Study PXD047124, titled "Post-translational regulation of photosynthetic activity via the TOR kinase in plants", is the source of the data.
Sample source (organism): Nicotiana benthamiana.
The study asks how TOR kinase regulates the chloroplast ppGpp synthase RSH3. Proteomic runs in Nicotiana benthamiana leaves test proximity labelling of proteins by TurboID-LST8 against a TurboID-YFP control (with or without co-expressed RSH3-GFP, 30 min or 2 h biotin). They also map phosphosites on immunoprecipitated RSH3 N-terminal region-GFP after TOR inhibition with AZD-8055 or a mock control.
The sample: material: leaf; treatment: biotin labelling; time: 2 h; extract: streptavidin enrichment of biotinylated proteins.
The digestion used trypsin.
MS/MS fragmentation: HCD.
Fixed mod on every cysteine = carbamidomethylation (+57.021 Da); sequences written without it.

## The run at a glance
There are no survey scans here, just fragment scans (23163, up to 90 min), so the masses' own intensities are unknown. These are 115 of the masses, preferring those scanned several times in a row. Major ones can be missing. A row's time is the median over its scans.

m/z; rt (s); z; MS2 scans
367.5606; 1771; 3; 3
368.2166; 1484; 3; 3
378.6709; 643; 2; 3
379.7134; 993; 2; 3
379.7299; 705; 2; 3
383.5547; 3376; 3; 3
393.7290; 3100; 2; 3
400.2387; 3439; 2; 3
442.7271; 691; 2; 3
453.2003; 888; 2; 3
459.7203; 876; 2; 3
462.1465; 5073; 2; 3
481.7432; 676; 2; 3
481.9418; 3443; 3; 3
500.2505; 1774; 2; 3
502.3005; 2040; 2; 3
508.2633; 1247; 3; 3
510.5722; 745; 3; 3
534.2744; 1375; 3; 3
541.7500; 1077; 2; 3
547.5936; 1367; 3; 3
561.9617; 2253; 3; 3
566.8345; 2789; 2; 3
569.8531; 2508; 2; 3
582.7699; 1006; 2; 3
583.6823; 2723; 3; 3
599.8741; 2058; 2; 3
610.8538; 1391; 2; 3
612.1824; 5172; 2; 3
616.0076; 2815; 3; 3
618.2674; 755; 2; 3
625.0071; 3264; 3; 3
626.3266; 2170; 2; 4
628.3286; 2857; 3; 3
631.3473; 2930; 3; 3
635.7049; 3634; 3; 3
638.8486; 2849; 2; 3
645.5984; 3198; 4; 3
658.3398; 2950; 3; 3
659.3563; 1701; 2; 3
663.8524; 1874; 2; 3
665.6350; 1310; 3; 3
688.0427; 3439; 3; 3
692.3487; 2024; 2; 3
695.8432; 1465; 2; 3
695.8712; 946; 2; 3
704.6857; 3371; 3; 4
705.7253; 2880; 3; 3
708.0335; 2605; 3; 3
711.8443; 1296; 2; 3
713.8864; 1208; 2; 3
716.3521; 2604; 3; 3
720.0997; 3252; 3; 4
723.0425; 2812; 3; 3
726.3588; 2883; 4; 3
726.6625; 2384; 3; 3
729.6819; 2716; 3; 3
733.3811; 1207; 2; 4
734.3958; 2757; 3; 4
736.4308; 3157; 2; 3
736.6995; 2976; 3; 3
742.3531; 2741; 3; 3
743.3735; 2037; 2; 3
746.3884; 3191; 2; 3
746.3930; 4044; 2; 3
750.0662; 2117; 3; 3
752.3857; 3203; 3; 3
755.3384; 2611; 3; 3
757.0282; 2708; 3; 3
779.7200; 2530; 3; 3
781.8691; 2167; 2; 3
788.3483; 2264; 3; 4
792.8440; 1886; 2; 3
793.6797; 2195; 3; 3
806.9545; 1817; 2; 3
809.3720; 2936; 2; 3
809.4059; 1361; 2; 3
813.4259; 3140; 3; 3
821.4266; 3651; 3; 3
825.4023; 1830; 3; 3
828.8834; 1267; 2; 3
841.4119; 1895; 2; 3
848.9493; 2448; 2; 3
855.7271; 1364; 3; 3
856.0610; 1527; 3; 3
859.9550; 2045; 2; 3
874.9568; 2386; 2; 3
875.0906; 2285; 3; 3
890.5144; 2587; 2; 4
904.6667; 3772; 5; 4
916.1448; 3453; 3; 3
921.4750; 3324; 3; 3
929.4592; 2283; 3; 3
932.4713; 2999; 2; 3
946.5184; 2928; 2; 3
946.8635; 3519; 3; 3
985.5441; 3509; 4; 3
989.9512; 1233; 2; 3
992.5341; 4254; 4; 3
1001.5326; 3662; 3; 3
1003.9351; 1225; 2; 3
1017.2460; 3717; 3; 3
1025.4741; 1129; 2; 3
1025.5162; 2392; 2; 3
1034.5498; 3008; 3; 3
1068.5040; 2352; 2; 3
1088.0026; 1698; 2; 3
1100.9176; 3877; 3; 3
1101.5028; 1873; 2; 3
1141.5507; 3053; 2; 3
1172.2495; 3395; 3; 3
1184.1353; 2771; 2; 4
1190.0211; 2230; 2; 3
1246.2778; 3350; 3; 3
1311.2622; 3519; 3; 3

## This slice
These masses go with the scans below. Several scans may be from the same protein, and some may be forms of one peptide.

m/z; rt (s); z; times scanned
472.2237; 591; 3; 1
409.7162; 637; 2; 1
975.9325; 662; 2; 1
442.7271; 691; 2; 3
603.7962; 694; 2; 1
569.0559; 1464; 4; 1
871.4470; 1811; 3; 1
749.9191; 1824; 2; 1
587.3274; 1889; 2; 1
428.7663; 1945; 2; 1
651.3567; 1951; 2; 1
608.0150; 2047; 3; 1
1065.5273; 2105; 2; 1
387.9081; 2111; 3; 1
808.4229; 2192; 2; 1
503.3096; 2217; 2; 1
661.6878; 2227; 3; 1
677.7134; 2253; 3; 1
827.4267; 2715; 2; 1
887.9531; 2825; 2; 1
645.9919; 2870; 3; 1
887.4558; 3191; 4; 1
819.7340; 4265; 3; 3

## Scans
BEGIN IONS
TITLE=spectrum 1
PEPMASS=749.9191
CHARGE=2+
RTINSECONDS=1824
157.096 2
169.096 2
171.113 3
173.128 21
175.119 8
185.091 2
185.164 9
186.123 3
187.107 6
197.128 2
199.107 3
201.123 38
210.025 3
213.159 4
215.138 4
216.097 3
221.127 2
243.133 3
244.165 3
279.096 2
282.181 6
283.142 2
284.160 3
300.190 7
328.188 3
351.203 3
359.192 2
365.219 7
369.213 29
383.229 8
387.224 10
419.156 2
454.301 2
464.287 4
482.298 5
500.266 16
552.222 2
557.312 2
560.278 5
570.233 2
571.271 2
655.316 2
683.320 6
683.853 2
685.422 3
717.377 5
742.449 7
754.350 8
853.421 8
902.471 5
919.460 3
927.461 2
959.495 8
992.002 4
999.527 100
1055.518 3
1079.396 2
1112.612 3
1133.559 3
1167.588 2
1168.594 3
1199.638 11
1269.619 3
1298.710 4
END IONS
Putative IDs:
#1 TVVSIPCGPSALAVK, probability 99%
Annotated peaks: 157.096 is internal-PS-CO, 169.096 is internal-VS-H2O, 171.113 is internal-AV, 173.128 is a2, 185.091 is internal-PS, 187.107 is internal-VS, 201.123 is b2, 282.181 is b3-H2O, 300.190 is b3, 369.213 is b4-H2O, 387.224 is b4, 482.298 is b5-H2O, 500.266 is y10++, 570.233 is internal-PCGPSA, 685.422 is y7, 742.449 is y8, 902.471 is y9, 999.527 is y10, 1112.612 is y11, 1199.638 is y12, 1298.710 is y13

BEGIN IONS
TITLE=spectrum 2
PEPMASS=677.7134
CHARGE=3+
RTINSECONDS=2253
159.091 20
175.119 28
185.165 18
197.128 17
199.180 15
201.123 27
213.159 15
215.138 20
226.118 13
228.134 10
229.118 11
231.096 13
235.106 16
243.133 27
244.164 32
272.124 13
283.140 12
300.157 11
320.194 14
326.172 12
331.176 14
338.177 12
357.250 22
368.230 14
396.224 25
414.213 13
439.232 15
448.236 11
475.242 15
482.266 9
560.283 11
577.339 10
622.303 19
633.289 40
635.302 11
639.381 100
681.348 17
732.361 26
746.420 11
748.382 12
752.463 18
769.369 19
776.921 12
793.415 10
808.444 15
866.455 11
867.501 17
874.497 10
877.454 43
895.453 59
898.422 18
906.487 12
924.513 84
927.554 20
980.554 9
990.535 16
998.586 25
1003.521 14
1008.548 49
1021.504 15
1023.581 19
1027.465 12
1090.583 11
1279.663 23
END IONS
Putative IDs:
#1 IYHPPSISLVGDIPQGLPK, probability 99%
Annotated peaks: 185.165 is internal-LV-CO, 201.123 is internal-SI, 213.159 is internal-LV, 226.118 is internal-PQ, 229.118 is internal-DI, 244.164 is y2, 272.124 is internal-VGD, 283.140 is internal-PQG, 320.194 is y6++, 326.172 is internal-DIP, 357.250 is y3, 396.224 is internal-IPQG, 414.213 is b3, 439.232 is b8-H2O++, 448.236 is b8++, 639.381 is y6, 752.463 is y7, 877.454 is b8-H2O, 924.513 is y9, 980.554 is a9, 990.535 is b9-H2O, 1008.548 is b9, 1023.581 is y10, 1279.663 is b12

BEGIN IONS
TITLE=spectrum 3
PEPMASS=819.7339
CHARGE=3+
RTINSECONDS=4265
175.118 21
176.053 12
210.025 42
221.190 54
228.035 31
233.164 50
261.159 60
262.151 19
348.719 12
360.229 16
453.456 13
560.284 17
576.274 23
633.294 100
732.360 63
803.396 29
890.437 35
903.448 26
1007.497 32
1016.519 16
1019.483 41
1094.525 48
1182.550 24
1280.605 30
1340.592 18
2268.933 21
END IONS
Putative IDs: no confident match

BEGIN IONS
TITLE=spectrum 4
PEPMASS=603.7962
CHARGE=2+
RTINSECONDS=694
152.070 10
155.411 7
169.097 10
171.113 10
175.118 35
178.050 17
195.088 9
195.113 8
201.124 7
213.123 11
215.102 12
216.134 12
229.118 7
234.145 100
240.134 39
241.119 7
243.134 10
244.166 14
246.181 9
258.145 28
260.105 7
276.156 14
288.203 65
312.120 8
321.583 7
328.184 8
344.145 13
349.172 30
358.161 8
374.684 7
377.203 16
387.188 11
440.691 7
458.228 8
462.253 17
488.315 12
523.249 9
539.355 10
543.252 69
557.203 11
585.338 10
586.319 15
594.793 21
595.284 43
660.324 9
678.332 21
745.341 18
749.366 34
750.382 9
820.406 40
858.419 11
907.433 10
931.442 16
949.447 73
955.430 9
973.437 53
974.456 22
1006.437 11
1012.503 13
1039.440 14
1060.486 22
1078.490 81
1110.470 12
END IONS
Putative IDs:
#1 KEEAASELDSK, probability 99%
Annotated peaks: 201.124 is internal-LD-CO, 216.134 is y2-H2O, 229.118 is internal-LD, 234.145 is y2, 240.134 is b2-H2O, 241.119 is b2-NH3, 243.134 is internal-EL, 258.145 is b2, 349.172 is y3, 358.161 is internal-ELD, 387.188 is b3, 458.228 is b4, 462.253 is y4, 594.793 is parent-H2O++, 595.284 is parent-NH3++, 660.324 is y6-H2O, 678.332 is y6, 745.341 is b7, 749.366 is y7, 820.406 is y8, 858.419 is b8, 931.442 is y9-H2O, 949.447 is y9, 955.430 is b9-H2O, 973.437 is b9, 1060.486 is b10, 1078.490 is y10

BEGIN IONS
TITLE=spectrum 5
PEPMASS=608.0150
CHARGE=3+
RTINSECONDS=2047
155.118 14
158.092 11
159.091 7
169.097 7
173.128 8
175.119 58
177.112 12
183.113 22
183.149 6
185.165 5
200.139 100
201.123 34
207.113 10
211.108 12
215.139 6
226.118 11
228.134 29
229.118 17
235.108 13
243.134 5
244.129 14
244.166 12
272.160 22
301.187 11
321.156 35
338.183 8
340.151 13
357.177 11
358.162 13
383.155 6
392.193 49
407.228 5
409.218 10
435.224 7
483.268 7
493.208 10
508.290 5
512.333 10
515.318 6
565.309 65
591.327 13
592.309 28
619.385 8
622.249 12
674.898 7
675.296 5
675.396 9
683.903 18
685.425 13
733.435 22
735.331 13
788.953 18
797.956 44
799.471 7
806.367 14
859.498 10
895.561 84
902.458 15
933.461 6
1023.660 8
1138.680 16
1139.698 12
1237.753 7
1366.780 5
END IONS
Putative IDs:
#1 NIEVEVDKPLGLTLGPK, probability 99%
Annotated peaks: 200.139 is a2, 201.123 is internal-EV-CO, 211.108 is b2-NH3, 215.139 is internal-LT, 228.134 is b2, 229.118 is internal-EV, 243.134 is internal-IE, 244.129 is internal-DK, 244.166 is y2, 272.160 is internal-GLT, 301.187 is y3, 340.151 is b3-NH3, 357.177 is b3, 358.162 is internal-EVE, 512.333 is y10++, 515.318 is y5, 619.385 is y12++, 674.898 is y13-H2O++, 675.396 is y13-H2O++ M+1, 683.903 is y13++, 685.425 is y7, 733.435 is y14++, 788.953 is y15-H2O++, 797.956 is y15++, 895.561 is y9, 1023.660 is y10, 1138.680 is y11, 1237.753 is y12
Apparently also in the isolation window: KVPFISDDLALECEGK, charge 3, m/z 607.64; its peaks: 493.208 is y4, 622.249 is y5, 735.331 is y6, 806.367 is y7, 902.458 is b8

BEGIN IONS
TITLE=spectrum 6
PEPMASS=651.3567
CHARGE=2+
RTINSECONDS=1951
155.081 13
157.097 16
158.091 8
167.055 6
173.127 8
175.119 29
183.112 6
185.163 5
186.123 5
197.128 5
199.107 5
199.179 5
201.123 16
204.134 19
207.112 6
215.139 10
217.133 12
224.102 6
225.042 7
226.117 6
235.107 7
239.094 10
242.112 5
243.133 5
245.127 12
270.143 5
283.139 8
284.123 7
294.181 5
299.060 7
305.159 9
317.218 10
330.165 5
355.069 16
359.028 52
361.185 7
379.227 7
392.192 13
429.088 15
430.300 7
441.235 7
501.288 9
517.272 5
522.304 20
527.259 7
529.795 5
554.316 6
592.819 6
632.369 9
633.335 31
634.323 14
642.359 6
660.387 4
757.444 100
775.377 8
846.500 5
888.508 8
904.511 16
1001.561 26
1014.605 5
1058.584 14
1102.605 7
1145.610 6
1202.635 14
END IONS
Putative IDs:
#1 VGSGPFPTEILGK, probability 99%
Annotated peaks: 157.097 is b2, 186.123 is y2-H2O, 204.134 is y2, 224.102 is internal-SGP-H2O, 226.117 is b3-H2O, 242.112 is internal-SGP, 283.139 is b4-H2O, 317.218 is y3, 379.227 is y7++, 430.300 is y4, 441.235 is internal-PTEI, 501.288 is y9++, 527.259 is b6-H2O, 529.795 is y10++, 554.316 is internal-PTEIL, 592.819 is y12-H2O++, 642.359 is parent-H2O++, 660.387 is y6, 757.444 is y7, 904.511 is y8, 1001.561 is y9, 1058.584 is y10, 1145.610 is y11, 1202.635 is y12

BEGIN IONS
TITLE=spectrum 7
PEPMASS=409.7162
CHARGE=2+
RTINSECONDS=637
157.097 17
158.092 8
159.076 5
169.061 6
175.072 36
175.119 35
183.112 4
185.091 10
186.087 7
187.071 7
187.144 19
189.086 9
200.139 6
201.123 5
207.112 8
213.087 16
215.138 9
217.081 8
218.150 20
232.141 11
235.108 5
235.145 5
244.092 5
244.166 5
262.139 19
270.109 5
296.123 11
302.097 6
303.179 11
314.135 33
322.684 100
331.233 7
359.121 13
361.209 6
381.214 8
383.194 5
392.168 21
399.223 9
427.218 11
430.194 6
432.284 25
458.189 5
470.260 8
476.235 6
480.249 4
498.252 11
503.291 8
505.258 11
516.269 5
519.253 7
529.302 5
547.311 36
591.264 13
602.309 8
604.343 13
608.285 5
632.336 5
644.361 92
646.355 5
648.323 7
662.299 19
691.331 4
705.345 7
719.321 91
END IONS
Putative IDs:
#1 SSPDTIAK, probability 99%
Annotated peaks: 175.072 is b2, 200.139 is y2-H2O, 201.123 is y2-NH3, 218.150 is y2, 296.123 is internal-PDT-H2O, 314.135 is internal-PDT, 322.684 is y6++, 331.233 is y3, 427.218 is internal-PDTI, 432.284 is y4, 529.302 is y5-H2O, 547.311 is y5, 644.361 is y6

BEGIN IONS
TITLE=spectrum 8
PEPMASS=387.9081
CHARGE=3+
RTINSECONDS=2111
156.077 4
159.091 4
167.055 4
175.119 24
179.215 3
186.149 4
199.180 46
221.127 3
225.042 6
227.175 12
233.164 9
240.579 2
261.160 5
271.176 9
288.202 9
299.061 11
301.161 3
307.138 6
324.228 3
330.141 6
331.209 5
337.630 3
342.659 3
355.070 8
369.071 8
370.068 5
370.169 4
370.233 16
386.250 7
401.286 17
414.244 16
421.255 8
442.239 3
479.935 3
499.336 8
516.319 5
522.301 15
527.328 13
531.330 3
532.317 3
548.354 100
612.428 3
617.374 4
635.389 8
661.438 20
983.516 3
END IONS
Putative IDs:
#1 RSGILLTFVR, probability 99%
Annotated peaks: 175.119 is y1, 301.161 is b3, 386.250 is a4, 414.244 is b4, 421.255 is y3, 499.336 is a5, 522.301 is y4, 527.328 is b5, 617.374 is y5-H2O, 635.389 is y5

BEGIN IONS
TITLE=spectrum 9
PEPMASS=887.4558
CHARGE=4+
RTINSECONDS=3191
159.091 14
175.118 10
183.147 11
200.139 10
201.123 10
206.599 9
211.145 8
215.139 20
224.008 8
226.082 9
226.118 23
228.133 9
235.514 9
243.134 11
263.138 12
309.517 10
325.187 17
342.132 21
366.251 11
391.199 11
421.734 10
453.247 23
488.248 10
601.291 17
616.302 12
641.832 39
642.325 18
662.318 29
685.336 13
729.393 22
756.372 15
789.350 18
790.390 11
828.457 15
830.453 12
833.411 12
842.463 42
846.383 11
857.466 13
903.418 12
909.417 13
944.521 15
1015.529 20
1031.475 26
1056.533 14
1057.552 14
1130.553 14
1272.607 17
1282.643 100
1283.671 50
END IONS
Putative IDs:
#1 ELVDDLAM(+15.99)QVAAYPQVQYLVPEDVPEEIINK as its M+2 isotope, probability 85%
Annotated peaks: 215.139 is a2, 243.134 is b2, 325.187 is internal-PQV, 342.132 is internal-PED, 391.199 is internal-VQY, 421.734 is y7++, 453.247 is internal-PQVQ, 488.248 is internal-YPQV, 641.832 is y11++, 685.336 is b6, 729.393 is internal-PQVQYL, 756.372 is b7, 842.463 is y7, 903.418 is b8, 1031.475 is b9, 1130.553 is b10, 1272.607 is b12, 1282.643 is y11

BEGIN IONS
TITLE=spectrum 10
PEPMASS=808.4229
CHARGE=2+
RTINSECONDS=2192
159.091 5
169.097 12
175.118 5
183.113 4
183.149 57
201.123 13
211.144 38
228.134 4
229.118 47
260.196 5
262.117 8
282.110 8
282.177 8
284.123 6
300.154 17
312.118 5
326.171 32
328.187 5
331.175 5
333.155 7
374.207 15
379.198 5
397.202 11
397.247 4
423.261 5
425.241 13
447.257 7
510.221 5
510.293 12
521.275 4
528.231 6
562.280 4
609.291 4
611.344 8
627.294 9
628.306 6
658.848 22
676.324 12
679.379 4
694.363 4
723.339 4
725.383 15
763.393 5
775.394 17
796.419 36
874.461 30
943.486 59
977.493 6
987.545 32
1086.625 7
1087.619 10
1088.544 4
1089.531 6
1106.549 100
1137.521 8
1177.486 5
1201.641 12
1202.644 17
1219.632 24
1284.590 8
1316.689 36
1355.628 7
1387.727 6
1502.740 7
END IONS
Putative IDs:
#1 IDAPIYFANTSYIK, probability 99%
Annotated peaks: 169.097 is internal-AP, 183.149 is internal-PI-CO, 201.123 is a2, 211.144 is internal-PI, 229.118 is b2, 260.196 is y2, 284.123 is internal-DAP, 300.154 is b3, 333.155 is internal-FAN, 374.207 is internal-PIY, 379.198 is b4-H2O, 397.202 is b4, 423.261 is y3, 510.293 is b5, 521.275 is internal-PIYF, 611.344 is y5, 658.848 is y11++, 694.363 is y12++, 725.383 is y6, 796.419 is y7, 943.486 is y8, 1088.544 is b10-H2O, 1089.531 is b10-NH3, 1106.549 is b10, 1219.632 is y10, 1316.689 is y11, 1387.727 is y12, 1502.740 is y13

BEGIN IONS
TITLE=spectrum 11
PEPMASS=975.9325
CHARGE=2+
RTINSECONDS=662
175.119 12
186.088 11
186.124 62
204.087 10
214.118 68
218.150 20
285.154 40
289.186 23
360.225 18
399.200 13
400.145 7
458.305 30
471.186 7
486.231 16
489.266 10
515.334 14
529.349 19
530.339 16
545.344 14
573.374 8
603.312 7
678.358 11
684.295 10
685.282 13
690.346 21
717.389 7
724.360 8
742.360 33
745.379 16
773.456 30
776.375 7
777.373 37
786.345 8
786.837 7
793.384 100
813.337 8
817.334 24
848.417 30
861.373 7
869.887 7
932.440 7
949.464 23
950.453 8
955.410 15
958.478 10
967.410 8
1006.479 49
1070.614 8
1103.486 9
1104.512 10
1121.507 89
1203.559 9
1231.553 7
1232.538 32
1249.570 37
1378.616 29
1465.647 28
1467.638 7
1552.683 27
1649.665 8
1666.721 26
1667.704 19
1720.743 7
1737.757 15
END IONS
Putative IDs:
#1 NVANSSEQN(+0.98)GTASSNEAAAK, probability 99%
Annotated peaks: 186.088 is internal-AN, 186.124 is a2, 214.118 is b2, 218.150 is y2, 285.154 is b3, 289.186 is y3, 360.225 is y4, 399.200 is b4, 486.231 is b5, 489.266 is y5, 603.312 is y6, 684.295 is b7-H2O, 685.282 is b7-NH3, 690.346 is y7, 777.373 is y8, 813.337 is b8-NH3, 848.417 is y9, 932.440 is y10-NH3, 949.464 is y10, 967.410 is parent-NH3++, 1006.479 is y11, 1103.486 is y12-H2O, 1121.507 is y12, 1231.553 is y13-H2O, 1232.538 is y13-NH3, 1249.570 is y13, 1378.616 is y14, 1465.647 is y15, 1552.683 is y16, 1649.665 is y17-NH3, 1666.721 is y17, 1720.743 is y18-NH3, 1737.757 is y18

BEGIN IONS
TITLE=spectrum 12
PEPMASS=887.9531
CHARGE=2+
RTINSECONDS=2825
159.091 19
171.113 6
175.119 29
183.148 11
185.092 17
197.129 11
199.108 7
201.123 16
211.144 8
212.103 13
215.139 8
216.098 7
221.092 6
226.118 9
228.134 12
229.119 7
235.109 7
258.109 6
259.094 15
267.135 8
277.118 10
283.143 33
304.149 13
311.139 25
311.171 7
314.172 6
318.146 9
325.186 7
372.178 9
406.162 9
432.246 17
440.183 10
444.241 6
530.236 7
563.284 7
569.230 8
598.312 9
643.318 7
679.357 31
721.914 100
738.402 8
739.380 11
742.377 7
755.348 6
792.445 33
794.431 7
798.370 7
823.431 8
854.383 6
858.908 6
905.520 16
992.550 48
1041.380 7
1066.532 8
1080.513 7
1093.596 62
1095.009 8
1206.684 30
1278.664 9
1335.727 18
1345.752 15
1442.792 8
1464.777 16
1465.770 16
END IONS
Putative IDs:
#1 YFEELTSLLNYQVR, probability 99%
Annotated peaks: 175.119 is y1, 283.143 is a2, 311.139 is b2, 372.178 is internal-EEL, 406.162 is internal-FEE, 440.183 is b3, 569.230 is b4, 679.357 is y5, 792.445 is y6, 905.520 is y7, 992.550 is y8, 1093.596 is y9, 1206.684 is y10, 1335.727 is y11, 1464.777 is y12, 1465.770 is y12 M+1

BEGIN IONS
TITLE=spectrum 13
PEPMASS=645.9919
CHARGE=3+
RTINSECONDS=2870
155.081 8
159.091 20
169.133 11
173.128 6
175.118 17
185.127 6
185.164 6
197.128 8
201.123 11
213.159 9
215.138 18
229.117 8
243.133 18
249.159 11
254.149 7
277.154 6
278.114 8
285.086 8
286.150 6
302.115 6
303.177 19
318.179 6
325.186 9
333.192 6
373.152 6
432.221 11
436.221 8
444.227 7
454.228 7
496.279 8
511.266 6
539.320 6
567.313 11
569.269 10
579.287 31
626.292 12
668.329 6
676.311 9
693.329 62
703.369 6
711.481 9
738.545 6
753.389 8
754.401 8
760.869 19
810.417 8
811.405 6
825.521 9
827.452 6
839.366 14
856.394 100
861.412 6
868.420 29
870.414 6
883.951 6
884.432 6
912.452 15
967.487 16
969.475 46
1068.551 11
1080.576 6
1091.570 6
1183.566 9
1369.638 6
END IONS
Putative IDs:
#1 LEGPVAWDVLYNFEQR, probability 99%
Annotated peaks: 155.081 is internal-GP, 159.091 is imm. W, 169.133 is internal-PV-CO, 175.118 is y1, 185.164 is internal-VL-CO, 197.128 is internal-PV, 213.159 is internal-VL, 215.138 is a2, 243.133 is b2, 249.159 is internal-LY-CO, 254.149 is internal-GPV, 277.154 is internal-LY, 278.114 is internal-YN, 286.150 is y2-NH3, 302.115 is internal-WD, 303.177 is y2, 325.186 is internal-GPVA, 373.152 is internal-AWD, 432.221 is y3, 496.279 is b5, 539.320 is a6, 567.313 is b6, 569.269 is internal-PVAWD, 579.287 is y4, 676.311 is y5-NH3, 693.329 is y5, 753.389 is b7, 839.366 is y6-NH3, 856.394 is y6, 868.420 is b8, 967.487 is b9, 969.475 is y7, 1068.551 is y8, 1080.576 is b10, 1183.566 is y9, 1369.638 is y10

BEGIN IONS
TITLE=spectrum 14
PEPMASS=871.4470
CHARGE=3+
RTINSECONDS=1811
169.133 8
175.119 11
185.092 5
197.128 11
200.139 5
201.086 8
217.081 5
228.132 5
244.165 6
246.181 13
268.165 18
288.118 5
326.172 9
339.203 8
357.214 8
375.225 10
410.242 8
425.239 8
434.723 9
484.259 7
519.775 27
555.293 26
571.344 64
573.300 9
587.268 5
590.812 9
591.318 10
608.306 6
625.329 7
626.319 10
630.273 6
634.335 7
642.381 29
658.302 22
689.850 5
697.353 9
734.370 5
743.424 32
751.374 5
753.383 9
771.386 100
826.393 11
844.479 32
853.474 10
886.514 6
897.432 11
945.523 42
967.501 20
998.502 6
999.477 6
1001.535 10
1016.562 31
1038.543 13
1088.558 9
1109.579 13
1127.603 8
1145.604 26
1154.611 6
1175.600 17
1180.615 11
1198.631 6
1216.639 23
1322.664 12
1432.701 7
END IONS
Putative IDs:
#1 KEEEAAIPVAAASEAEATTTAPVEVK, probability 99%
Annotated peaks: 169.133 is internal-PV-CO, 185.092 is b3-H2O++, 197.128 is internal-PV, 201.086 is internal-EA, 217.081 is internal-SE, 246.181 is y2, 268.165 is internal-PVA, 288.118 is internal-ASE, 326.172 is internal-PVE, 339.203 is internal-PVAA, 357.214 is y3-H2O, 375.225 is y3, 425.239 is internal-PVEV, 434.723 is b8++, 484.259 is b9++, 519.775 is b10++, 555.293 is b11++, 571.344 is y5, 573.300 is y11++, 587.268 is b5, 590.812 is b12++, 591.318 is b12++ M+1, 625.329 is b13-H2O++, 634.335 is b13++, 642.381 is y6, 658.302 is b6, 689.850 is b14-H2O++, 734.370 is b15++, 743.424 is y7, 753.383 is b7-H2O, 771.386 is b7, 844.479 is y8, 945.523 is y9, 967.501 is b9, 1016.562 is y10, 1038.543 is b10, 1109.579 is b11, 1127.603 is y11-H2O, 1145.604 is y11, 1180.615 is b12, 1198.631 is y12-H2O, 1216.639 is y12, 1432.701 is y14

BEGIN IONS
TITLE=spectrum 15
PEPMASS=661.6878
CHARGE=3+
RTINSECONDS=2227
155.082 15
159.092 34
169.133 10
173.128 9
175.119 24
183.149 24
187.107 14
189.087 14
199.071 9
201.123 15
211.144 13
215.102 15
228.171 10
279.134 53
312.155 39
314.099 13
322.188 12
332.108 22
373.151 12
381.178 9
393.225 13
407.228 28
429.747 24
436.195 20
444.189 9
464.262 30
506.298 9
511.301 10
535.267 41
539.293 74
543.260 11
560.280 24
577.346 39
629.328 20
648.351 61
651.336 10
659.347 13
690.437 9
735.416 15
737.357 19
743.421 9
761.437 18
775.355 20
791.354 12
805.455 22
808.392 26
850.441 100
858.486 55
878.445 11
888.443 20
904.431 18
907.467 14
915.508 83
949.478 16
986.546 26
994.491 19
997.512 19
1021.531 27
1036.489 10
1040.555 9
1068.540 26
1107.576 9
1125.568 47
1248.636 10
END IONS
Putative IDs:
#1 RGEPVPVDFAGPILVCTR, probability 99%
Annotated peaks: 155.082 is internal-GP, 175.119 is y1, 183.149 is internal-PI-CO, 187.107 is internal-VD-CO, 211.144 is internal-PI, 215.102 is internal-VD, 312.155 is internal-PVD, 429.747 is y7++, 436.195 is y3, 511.301 is a5, 535.267 is y4, 539.293 is b5, 648.351 is y5, 659.347 is b13-H2O++, 735.416 is b7, 743.421 is y6-H2O, 761.437 is y6, 850.441 is b8, 858.486 is y7, 915.508 is y8, 986.546 is y9, 997.512 is b9, 1040.555 is a10, 1068.540 is b10, 1125.568 is b11, 1248.636 is y11

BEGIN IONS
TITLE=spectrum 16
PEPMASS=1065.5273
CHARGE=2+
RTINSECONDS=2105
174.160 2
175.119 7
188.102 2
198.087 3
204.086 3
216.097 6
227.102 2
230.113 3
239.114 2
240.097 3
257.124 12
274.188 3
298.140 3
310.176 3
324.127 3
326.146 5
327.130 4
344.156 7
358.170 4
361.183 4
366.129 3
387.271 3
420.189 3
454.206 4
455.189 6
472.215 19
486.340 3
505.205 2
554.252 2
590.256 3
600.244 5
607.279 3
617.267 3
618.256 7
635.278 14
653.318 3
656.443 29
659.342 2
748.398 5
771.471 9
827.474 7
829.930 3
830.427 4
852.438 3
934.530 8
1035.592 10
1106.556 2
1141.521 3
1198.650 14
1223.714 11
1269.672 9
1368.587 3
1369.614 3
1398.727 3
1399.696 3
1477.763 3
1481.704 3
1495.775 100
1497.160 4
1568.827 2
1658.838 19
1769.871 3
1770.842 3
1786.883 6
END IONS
Putative IDs:
#1 NTQQYPEAYTYN(+0.98)GIVIVR, probability 99%
Annotated peaks: 175.119 is y1, 188.102 is a2, 198.087 is b2-H2O, 216.097 is b2, 227.102 is internal-PE, 230.113 is internal-TQ, 257.124 is internal-QQ, 274.188 is y2, 298.140 is internal-PEA, 326.146 is b3-H2O, 327.130 is b3-NH3, 344.156 is b3, 358.170 is internal-TQQ, 387.271 is y3, 420.189 is internal-QQY, 454.206 is b4-H2O, 455.189 is b4-NH3, 472.215 is b4, 486.340 is y4, 607.279 is a5, 617.267 is b5-H2O, 618.256 is b5-NH3, 635.278 is b5, 656.443 is y6, 748.398 is y13++, 771.471 is y7, 829.930 is y14++, 830.427 is y14++ M+1, 934.530 is y8, 1035.592 is y9, 1198.650 is y10, 1269.672 is y11, 1398.727 is y12, 1477.763 is y13-H2O, 1495.775 is y13, 1658.838 is y14, 1769.871 is y15-NH3, 1786.883 is y15

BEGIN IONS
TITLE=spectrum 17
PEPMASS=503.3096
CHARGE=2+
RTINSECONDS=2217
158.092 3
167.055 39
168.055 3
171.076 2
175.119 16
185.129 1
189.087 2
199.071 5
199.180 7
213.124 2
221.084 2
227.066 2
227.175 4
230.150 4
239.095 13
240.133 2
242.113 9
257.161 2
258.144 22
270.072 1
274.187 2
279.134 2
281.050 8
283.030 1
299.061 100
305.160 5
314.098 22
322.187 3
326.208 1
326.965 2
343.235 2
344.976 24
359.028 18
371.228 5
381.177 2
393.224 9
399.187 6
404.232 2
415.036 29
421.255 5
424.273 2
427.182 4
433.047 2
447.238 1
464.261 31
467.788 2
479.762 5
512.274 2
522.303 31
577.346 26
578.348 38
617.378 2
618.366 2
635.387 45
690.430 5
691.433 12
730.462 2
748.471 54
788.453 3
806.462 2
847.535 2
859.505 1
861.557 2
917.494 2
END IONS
Compared with scan 8, this peptide measures about 156.10 Da lighter. The peaks in common include that scan's y1, y3, y4 and y5. Moved by the same mass: that scan's b4 to 258.144 (b3 here), b5 to 371.228 (b4 here).
Putative IDs:
#1 SGILLTFVR, probability 99%
Annotated peaks: 158.092 is y1-NH3, 175.119 is y1, 230.150 is a3, 240.133 is b3-H2O, 257.161 is y2-NH3, 258.144 is b3, 274.187 is y2, 343.235 is a4, 371.228 is b4, 404.232 is y3-NH3, 421.255 is y3, 522.303 is y4, 617.378 is y5-H2O, 618.366 is y5-NH3, 635.387 is y5, 730.462 is y6-H2O, 748.471 is y6, 861.557 is y7

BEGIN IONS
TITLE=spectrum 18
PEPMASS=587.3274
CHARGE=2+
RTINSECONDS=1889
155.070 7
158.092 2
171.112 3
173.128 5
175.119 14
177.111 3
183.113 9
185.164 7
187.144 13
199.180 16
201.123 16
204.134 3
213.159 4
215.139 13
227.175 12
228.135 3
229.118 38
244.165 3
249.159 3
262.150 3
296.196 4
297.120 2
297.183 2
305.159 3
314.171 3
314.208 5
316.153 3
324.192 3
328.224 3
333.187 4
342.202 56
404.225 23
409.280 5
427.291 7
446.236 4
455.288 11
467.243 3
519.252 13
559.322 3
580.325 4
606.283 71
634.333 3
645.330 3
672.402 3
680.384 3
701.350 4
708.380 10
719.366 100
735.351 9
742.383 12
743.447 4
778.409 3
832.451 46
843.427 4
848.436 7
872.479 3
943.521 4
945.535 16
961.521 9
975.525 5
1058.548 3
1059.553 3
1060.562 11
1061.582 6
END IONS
Putative IDs:
#1 LDLLLSDAASR, probability 99%
Annotated peaks: 158.092 is y1-NH3, 175.119 is y1, 199.180 is internal-LL-CO, 201.123 is a2, 227.175 is internal-LL, 229.118 is b2, 262.150 is y2, 314.208 is a3, 324.192 is b3-H2O, 333.187 is y3, 342.202 is b3, 404.225 is y4, 427.291 is a4, 455.288 is b4, 519.252 is y5, 606.283 is y6, 701.350 is y7-H2O, 719.366 is y7, 832.451 is y8, 945.535 is y9, 1060.562 is y10
Apparently also in the isolation window: RFYLQPLTPAEAAQR, charge 3, m/z 587.65; its peaks: 580.325 is b4, 645.330 is y6, 708.380 is b5, 742.383 is y7, 843.427 is y8

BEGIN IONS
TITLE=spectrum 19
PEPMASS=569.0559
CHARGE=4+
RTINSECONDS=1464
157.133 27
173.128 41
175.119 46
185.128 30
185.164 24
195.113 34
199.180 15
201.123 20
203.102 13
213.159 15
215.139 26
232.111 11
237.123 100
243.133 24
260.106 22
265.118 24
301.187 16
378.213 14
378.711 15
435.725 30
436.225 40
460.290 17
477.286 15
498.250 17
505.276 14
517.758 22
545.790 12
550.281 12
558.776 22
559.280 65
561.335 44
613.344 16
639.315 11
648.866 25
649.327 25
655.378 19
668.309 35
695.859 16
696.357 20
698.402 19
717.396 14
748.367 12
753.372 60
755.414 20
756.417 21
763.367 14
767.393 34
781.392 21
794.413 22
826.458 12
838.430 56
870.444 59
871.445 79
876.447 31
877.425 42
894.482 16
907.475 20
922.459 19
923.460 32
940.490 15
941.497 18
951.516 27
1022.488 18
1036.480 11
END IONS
Putative IDs:
#1 KSQDFAAEVAAQTAAKPVASPGK as its M+1 isotope, probability 60%
Annotated peaks: 301.187 is y3, 613.344 is y13++, 648.866 is y14++, 655.378 is y7, 698.402 is y15++, 748.367 is b7, 907.475 is b18++

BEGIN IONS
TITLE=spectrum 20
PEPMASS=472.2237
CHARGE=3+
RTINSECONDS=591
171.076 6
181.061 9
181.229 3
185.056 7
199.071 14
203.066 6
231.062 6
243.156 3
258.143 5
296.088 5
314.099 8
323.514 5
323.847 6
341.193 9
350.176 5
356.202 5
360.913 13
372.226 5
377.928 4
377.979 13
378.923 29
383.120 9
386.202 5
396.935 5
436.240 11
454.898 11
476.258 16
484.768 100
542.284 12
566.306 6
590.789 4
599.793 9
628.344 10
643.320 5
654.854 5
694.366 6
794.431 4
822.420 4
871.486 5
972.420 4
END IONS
Putative IDs:
#1 ESDDPSRPQQQK, probability 99%
Annotated peaks: 185.056 is internal-SD-H2O, 199.071 is b2-H2O, 203.066 is internal-SD, 231.062 is internal-DD, 258.143 is y2-NH3, 314.099 is b3-H2O, 341.193 is internal-PSR, 386.202 is y3-NH3, 436.240 is y7++, 476.258 is y8-NH3++, 484.768 is y8++, 542.284 is y9++, 566.306 is internal-PSRPQ, 590.789 is y10-H2O++, 599.793 is y10++, 628.344 is y5, 643.320 is y11++, 694.366 is internal-PSRPQQ, 871.486 is y7

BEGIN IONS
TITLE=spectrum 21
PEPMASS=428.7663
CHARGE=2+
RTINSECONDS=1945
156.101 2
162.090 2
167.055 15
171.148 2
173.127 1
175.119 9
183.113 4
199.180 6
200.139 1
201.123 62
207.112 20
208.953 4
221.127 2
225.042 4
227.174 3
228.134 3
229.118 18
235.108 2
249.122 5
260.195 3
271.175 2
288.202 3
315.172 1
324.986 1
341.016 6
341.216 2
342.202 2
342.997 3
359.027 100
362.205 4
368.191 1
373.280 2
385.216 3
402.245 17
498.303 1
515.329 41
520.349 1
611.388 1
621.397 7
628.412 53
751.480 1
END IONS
Putative IDs:
#1 DLLINLR, probability 95%
Annotated peaks: 175.119 is y1, 199.180 is internal-LL-CO, 200.139 is internal-IN-CO, 201.123 is a2, 227.174 is internal-LL, 228.134 is internal-IN, 229.118 is b2, 271.175 is y2-NH3, 288.202 is y2, 341.216 is internal-LIN, 342.202 is b3, 385.216 is y3-NH3, 402.245 is y3, 498.303 is y4-NH3, 515.329 is y4, 611.388 is y5-NH3, 628.412 is y5

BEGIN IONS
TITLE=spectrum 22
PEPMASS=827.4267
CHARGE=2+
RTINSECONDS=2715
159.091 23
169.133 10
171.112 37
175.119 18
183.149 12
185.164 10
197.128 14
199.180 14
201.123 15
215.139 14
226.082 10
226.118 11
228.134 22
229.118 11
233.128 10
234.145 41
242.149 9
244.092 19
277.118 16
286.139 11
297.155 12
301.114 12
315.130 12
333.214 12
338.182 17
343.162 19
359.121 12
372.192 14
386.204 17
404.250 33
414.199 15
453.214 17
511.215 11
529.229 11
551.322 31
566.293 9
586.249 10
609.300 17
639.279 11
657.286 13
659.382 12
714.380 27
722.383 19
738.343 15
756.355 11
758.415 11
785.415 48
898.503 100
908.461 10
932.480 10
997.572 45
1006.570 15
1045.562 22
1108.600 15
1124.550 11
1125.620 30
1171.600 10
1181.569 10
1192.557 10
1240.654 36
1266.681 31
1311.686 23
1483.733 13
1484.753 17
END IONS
Putative IDs:
#1 GLGDADQVLAYFAVSK, probability 99%
Annotated peaks: 171.112 is b2, 228.134 is b3, 234.145 is y2, 244.092 is internal-DQ, 286.139 is internal-LGD, 315.130 is internal-ADQ, 333.214 is y3, 343.162 is b4, 359.121 is internal-GDAD, 386.204 is a5, 404.250 is y4, 414.199 is b5, 453.214 is internal-AYFA, 511.215 is b6-H2O, 529.229 is b6, 551.322 is y5, 639.279 is b7-H2O, 657.286 is b7, 714.380 is y6, 738.343 is b8-H2O, 756.355 is b8, 785.415 is y7, 898.503 is y8, 997.572 is y9, 1108.600 is y10-NH3, 1125.620 is y10, 1240.654 is y11, 1311.686 is y12, 1483.733 is y14

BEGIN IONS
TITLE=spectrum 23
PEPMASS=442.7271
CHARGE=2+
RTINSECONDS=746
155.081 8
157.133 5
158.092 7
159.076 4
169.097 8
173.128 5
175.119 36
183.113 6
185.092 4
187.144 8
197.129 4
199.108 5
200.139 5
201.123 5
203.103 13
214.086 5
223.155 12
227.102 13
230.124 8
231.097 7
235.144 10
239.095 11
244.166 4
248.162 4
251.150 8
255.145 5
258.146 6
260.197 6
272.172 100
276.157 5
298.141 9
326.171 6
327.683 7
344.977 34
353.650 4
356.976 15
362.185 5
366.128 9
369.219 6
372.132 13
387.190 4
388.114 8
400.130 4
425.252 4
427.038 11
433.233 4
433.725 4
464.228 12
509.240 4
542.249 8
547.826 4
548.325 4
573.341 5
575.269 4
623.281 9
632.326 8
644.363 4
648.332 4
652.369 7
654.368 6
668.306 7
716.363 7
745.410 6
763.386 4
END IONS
Putative IDs:
#1 APEVTDPR, probability 95%
Annotated peaks: 158.092 is y1-NH3, 169.097 is b2, 175.119 is y1, 255.145 is y2-NH3, 272.172 is y2, 298.141 is b3, 326.171 is internal-PEV, 433.725 is parent-H2O++, 542.249 is internal-PEVTD, 716.363 is y6

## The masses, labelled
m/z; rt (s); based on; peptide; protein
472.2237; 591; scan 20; ESDDPSRPQQQK; Elongation factor Ts, mitochondrial (A0A1U7Y8T5)
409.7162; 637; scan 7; SSPDTIAK; Fructose-bisphosphate aldolase (A0A1U7WAF3)
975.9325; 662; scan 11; NVANSSEQN(+0.98)GTASSNEAAAK; Elongation factor Ts, mitochondrial (A0A1U7Y8T5)
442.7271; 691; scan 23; APEVTDPR; Probable inactive receptor kinase RLK902 (A0A1U7Y286)
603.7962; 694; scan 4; KEEAASELDSK; Elongation factor Ts, mitochondrial (A0A1U7Y8T5)
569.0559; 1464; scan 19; KSQDFAAEVAAQTAAKPVASPGK as its M+1 isotope (uncertain); Elongation factor Ts, mitochondrial (A0A1U7Y8T5), if the peptide is right
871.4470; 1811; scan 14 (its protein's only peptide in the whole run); KEEEAAIPVAAASEAEATTTAPVEVK; Putative plasma membrane-associated cation-binding protein 1 (A0A286RNF4) (rests on one peptide)
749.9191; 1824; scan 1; TVVSIPCGPSALAVK; Fructose-bisphosphate aldolase (A0A1U7WAF3)
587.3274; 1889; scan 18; LDLLLSDAASR; Adenylosuccinate synthetase, chloroplastic (A0A1U7XDW7)
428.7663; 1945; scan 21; DLLINLR; Phospholipase D (A0A1U7V739)
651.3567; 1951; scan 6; VGSGPFPTEILGK; Adenylosuccinate synthetase, chloroplastic (A0A1U7XDW7)
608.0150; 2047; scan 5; NIEVEVDKPLGLTLGPK; Uncharacterized protein LOC104230935 (A0A1U7WU73)
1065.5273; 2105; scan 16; NTQQYPEAYTYN(+0.98)GIVIVR; Sulfate transporter 4.1, chloroplastic-like (A0A1U7WMG2)
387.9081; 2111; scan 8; RSGILLTFVR; rps11
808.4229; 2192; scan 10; IDAPIYFANTSYIK; Sulfate transporter 4.1, chloroplastic-like (A0A1U7WMG2)
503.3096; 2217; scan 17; SGILLTFVR; rps11
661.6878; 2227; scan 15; RGEPVPVDFAGPILVCTR; Uncharacterized protein LOC104210232 (A0A1U7UT42)
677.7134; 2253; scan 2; IYHPPSISLVGDIPQGLPK; Sulfate transporter 4.1, chloroplastic-like (A0A1U7WMG2)
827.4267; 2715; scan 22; GLGDADQVLAYFAVSK; Uncharacterized protein LOC104210232 (A0A1U7UT42)
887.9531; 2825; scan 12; YFEELTSLLNYQVR; Peroxisomal membrane protein PEX14 (A0A1U7XSH1)
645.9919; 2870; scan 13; LEGPVAWDVLYNFEQR; Phospholipase D (A0A1U7V739)
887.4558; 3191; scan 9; ELVDDLAM(+15.99)QVAAYPQVQYLVPEDVPEEIINK as its M+2 isotope; Elongation factor Ts, mitochondrial (A0A1U7Y8T5)
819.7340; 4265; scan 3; unknown; -

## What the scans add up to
- Scans 1 and 7: 2 peptides of Fructose-bisphosphate aldolase (LOC104224289, A0A1U7WAF3, Nicotiana sylvestris). These scans cover residues 185-199 and 278-285 of its 395 residues.
- Scans 2, 10 and 16: 3 peptides of Sulfate transporter 4.1, chloroplastic-like (LOC104227828, A0A1U7WMG2, Nicotiana sylvestris). These scans cover residues 306-324 and 519-550 of its 712 residues.
- Scans 4, 9, 11 and 20: 4 peptides of Elongation factor Ts, mitochondrial (LOC104245598, A0A1U7Y8T5, Nicotiana sylvestris). These scans cover residues 212-223, 328-338, 571-590 and 680-710 of its 1040 residues. Scan 19 may belong here too.
- Scans 6 and 18: 2 peptides of Adenylosuccinate synthetase, chloroplastic (LOC104233451, A0A1U7XDW7, Nicotiana sylvestris). These scans cover residues 241-251 and 352-364 of its 504 residues.
- Scans 8 and 17: 2 peptides of Small ribosomal subunit protein uS11c (rps11, Q3C1M2, Nicotiana sylvestris). These scans cover residues 111-120 of its 138 residues.
- Scans 13 and 21: 2 peptides of Phospholipase D (LOC104213071, A0A1U7V739, Nicotiana sylvestris). These scans cover residues 409-424 and 432-438 of its 807 residues.
- Scans 15 and 22: 2 peptides of Uncharacterized protein LOC104210232 (LOC104210232, A0A1U7UT42, Nicotiana sylvestris). These scans cover residues 79-96 and 131-146 of its 310 residues.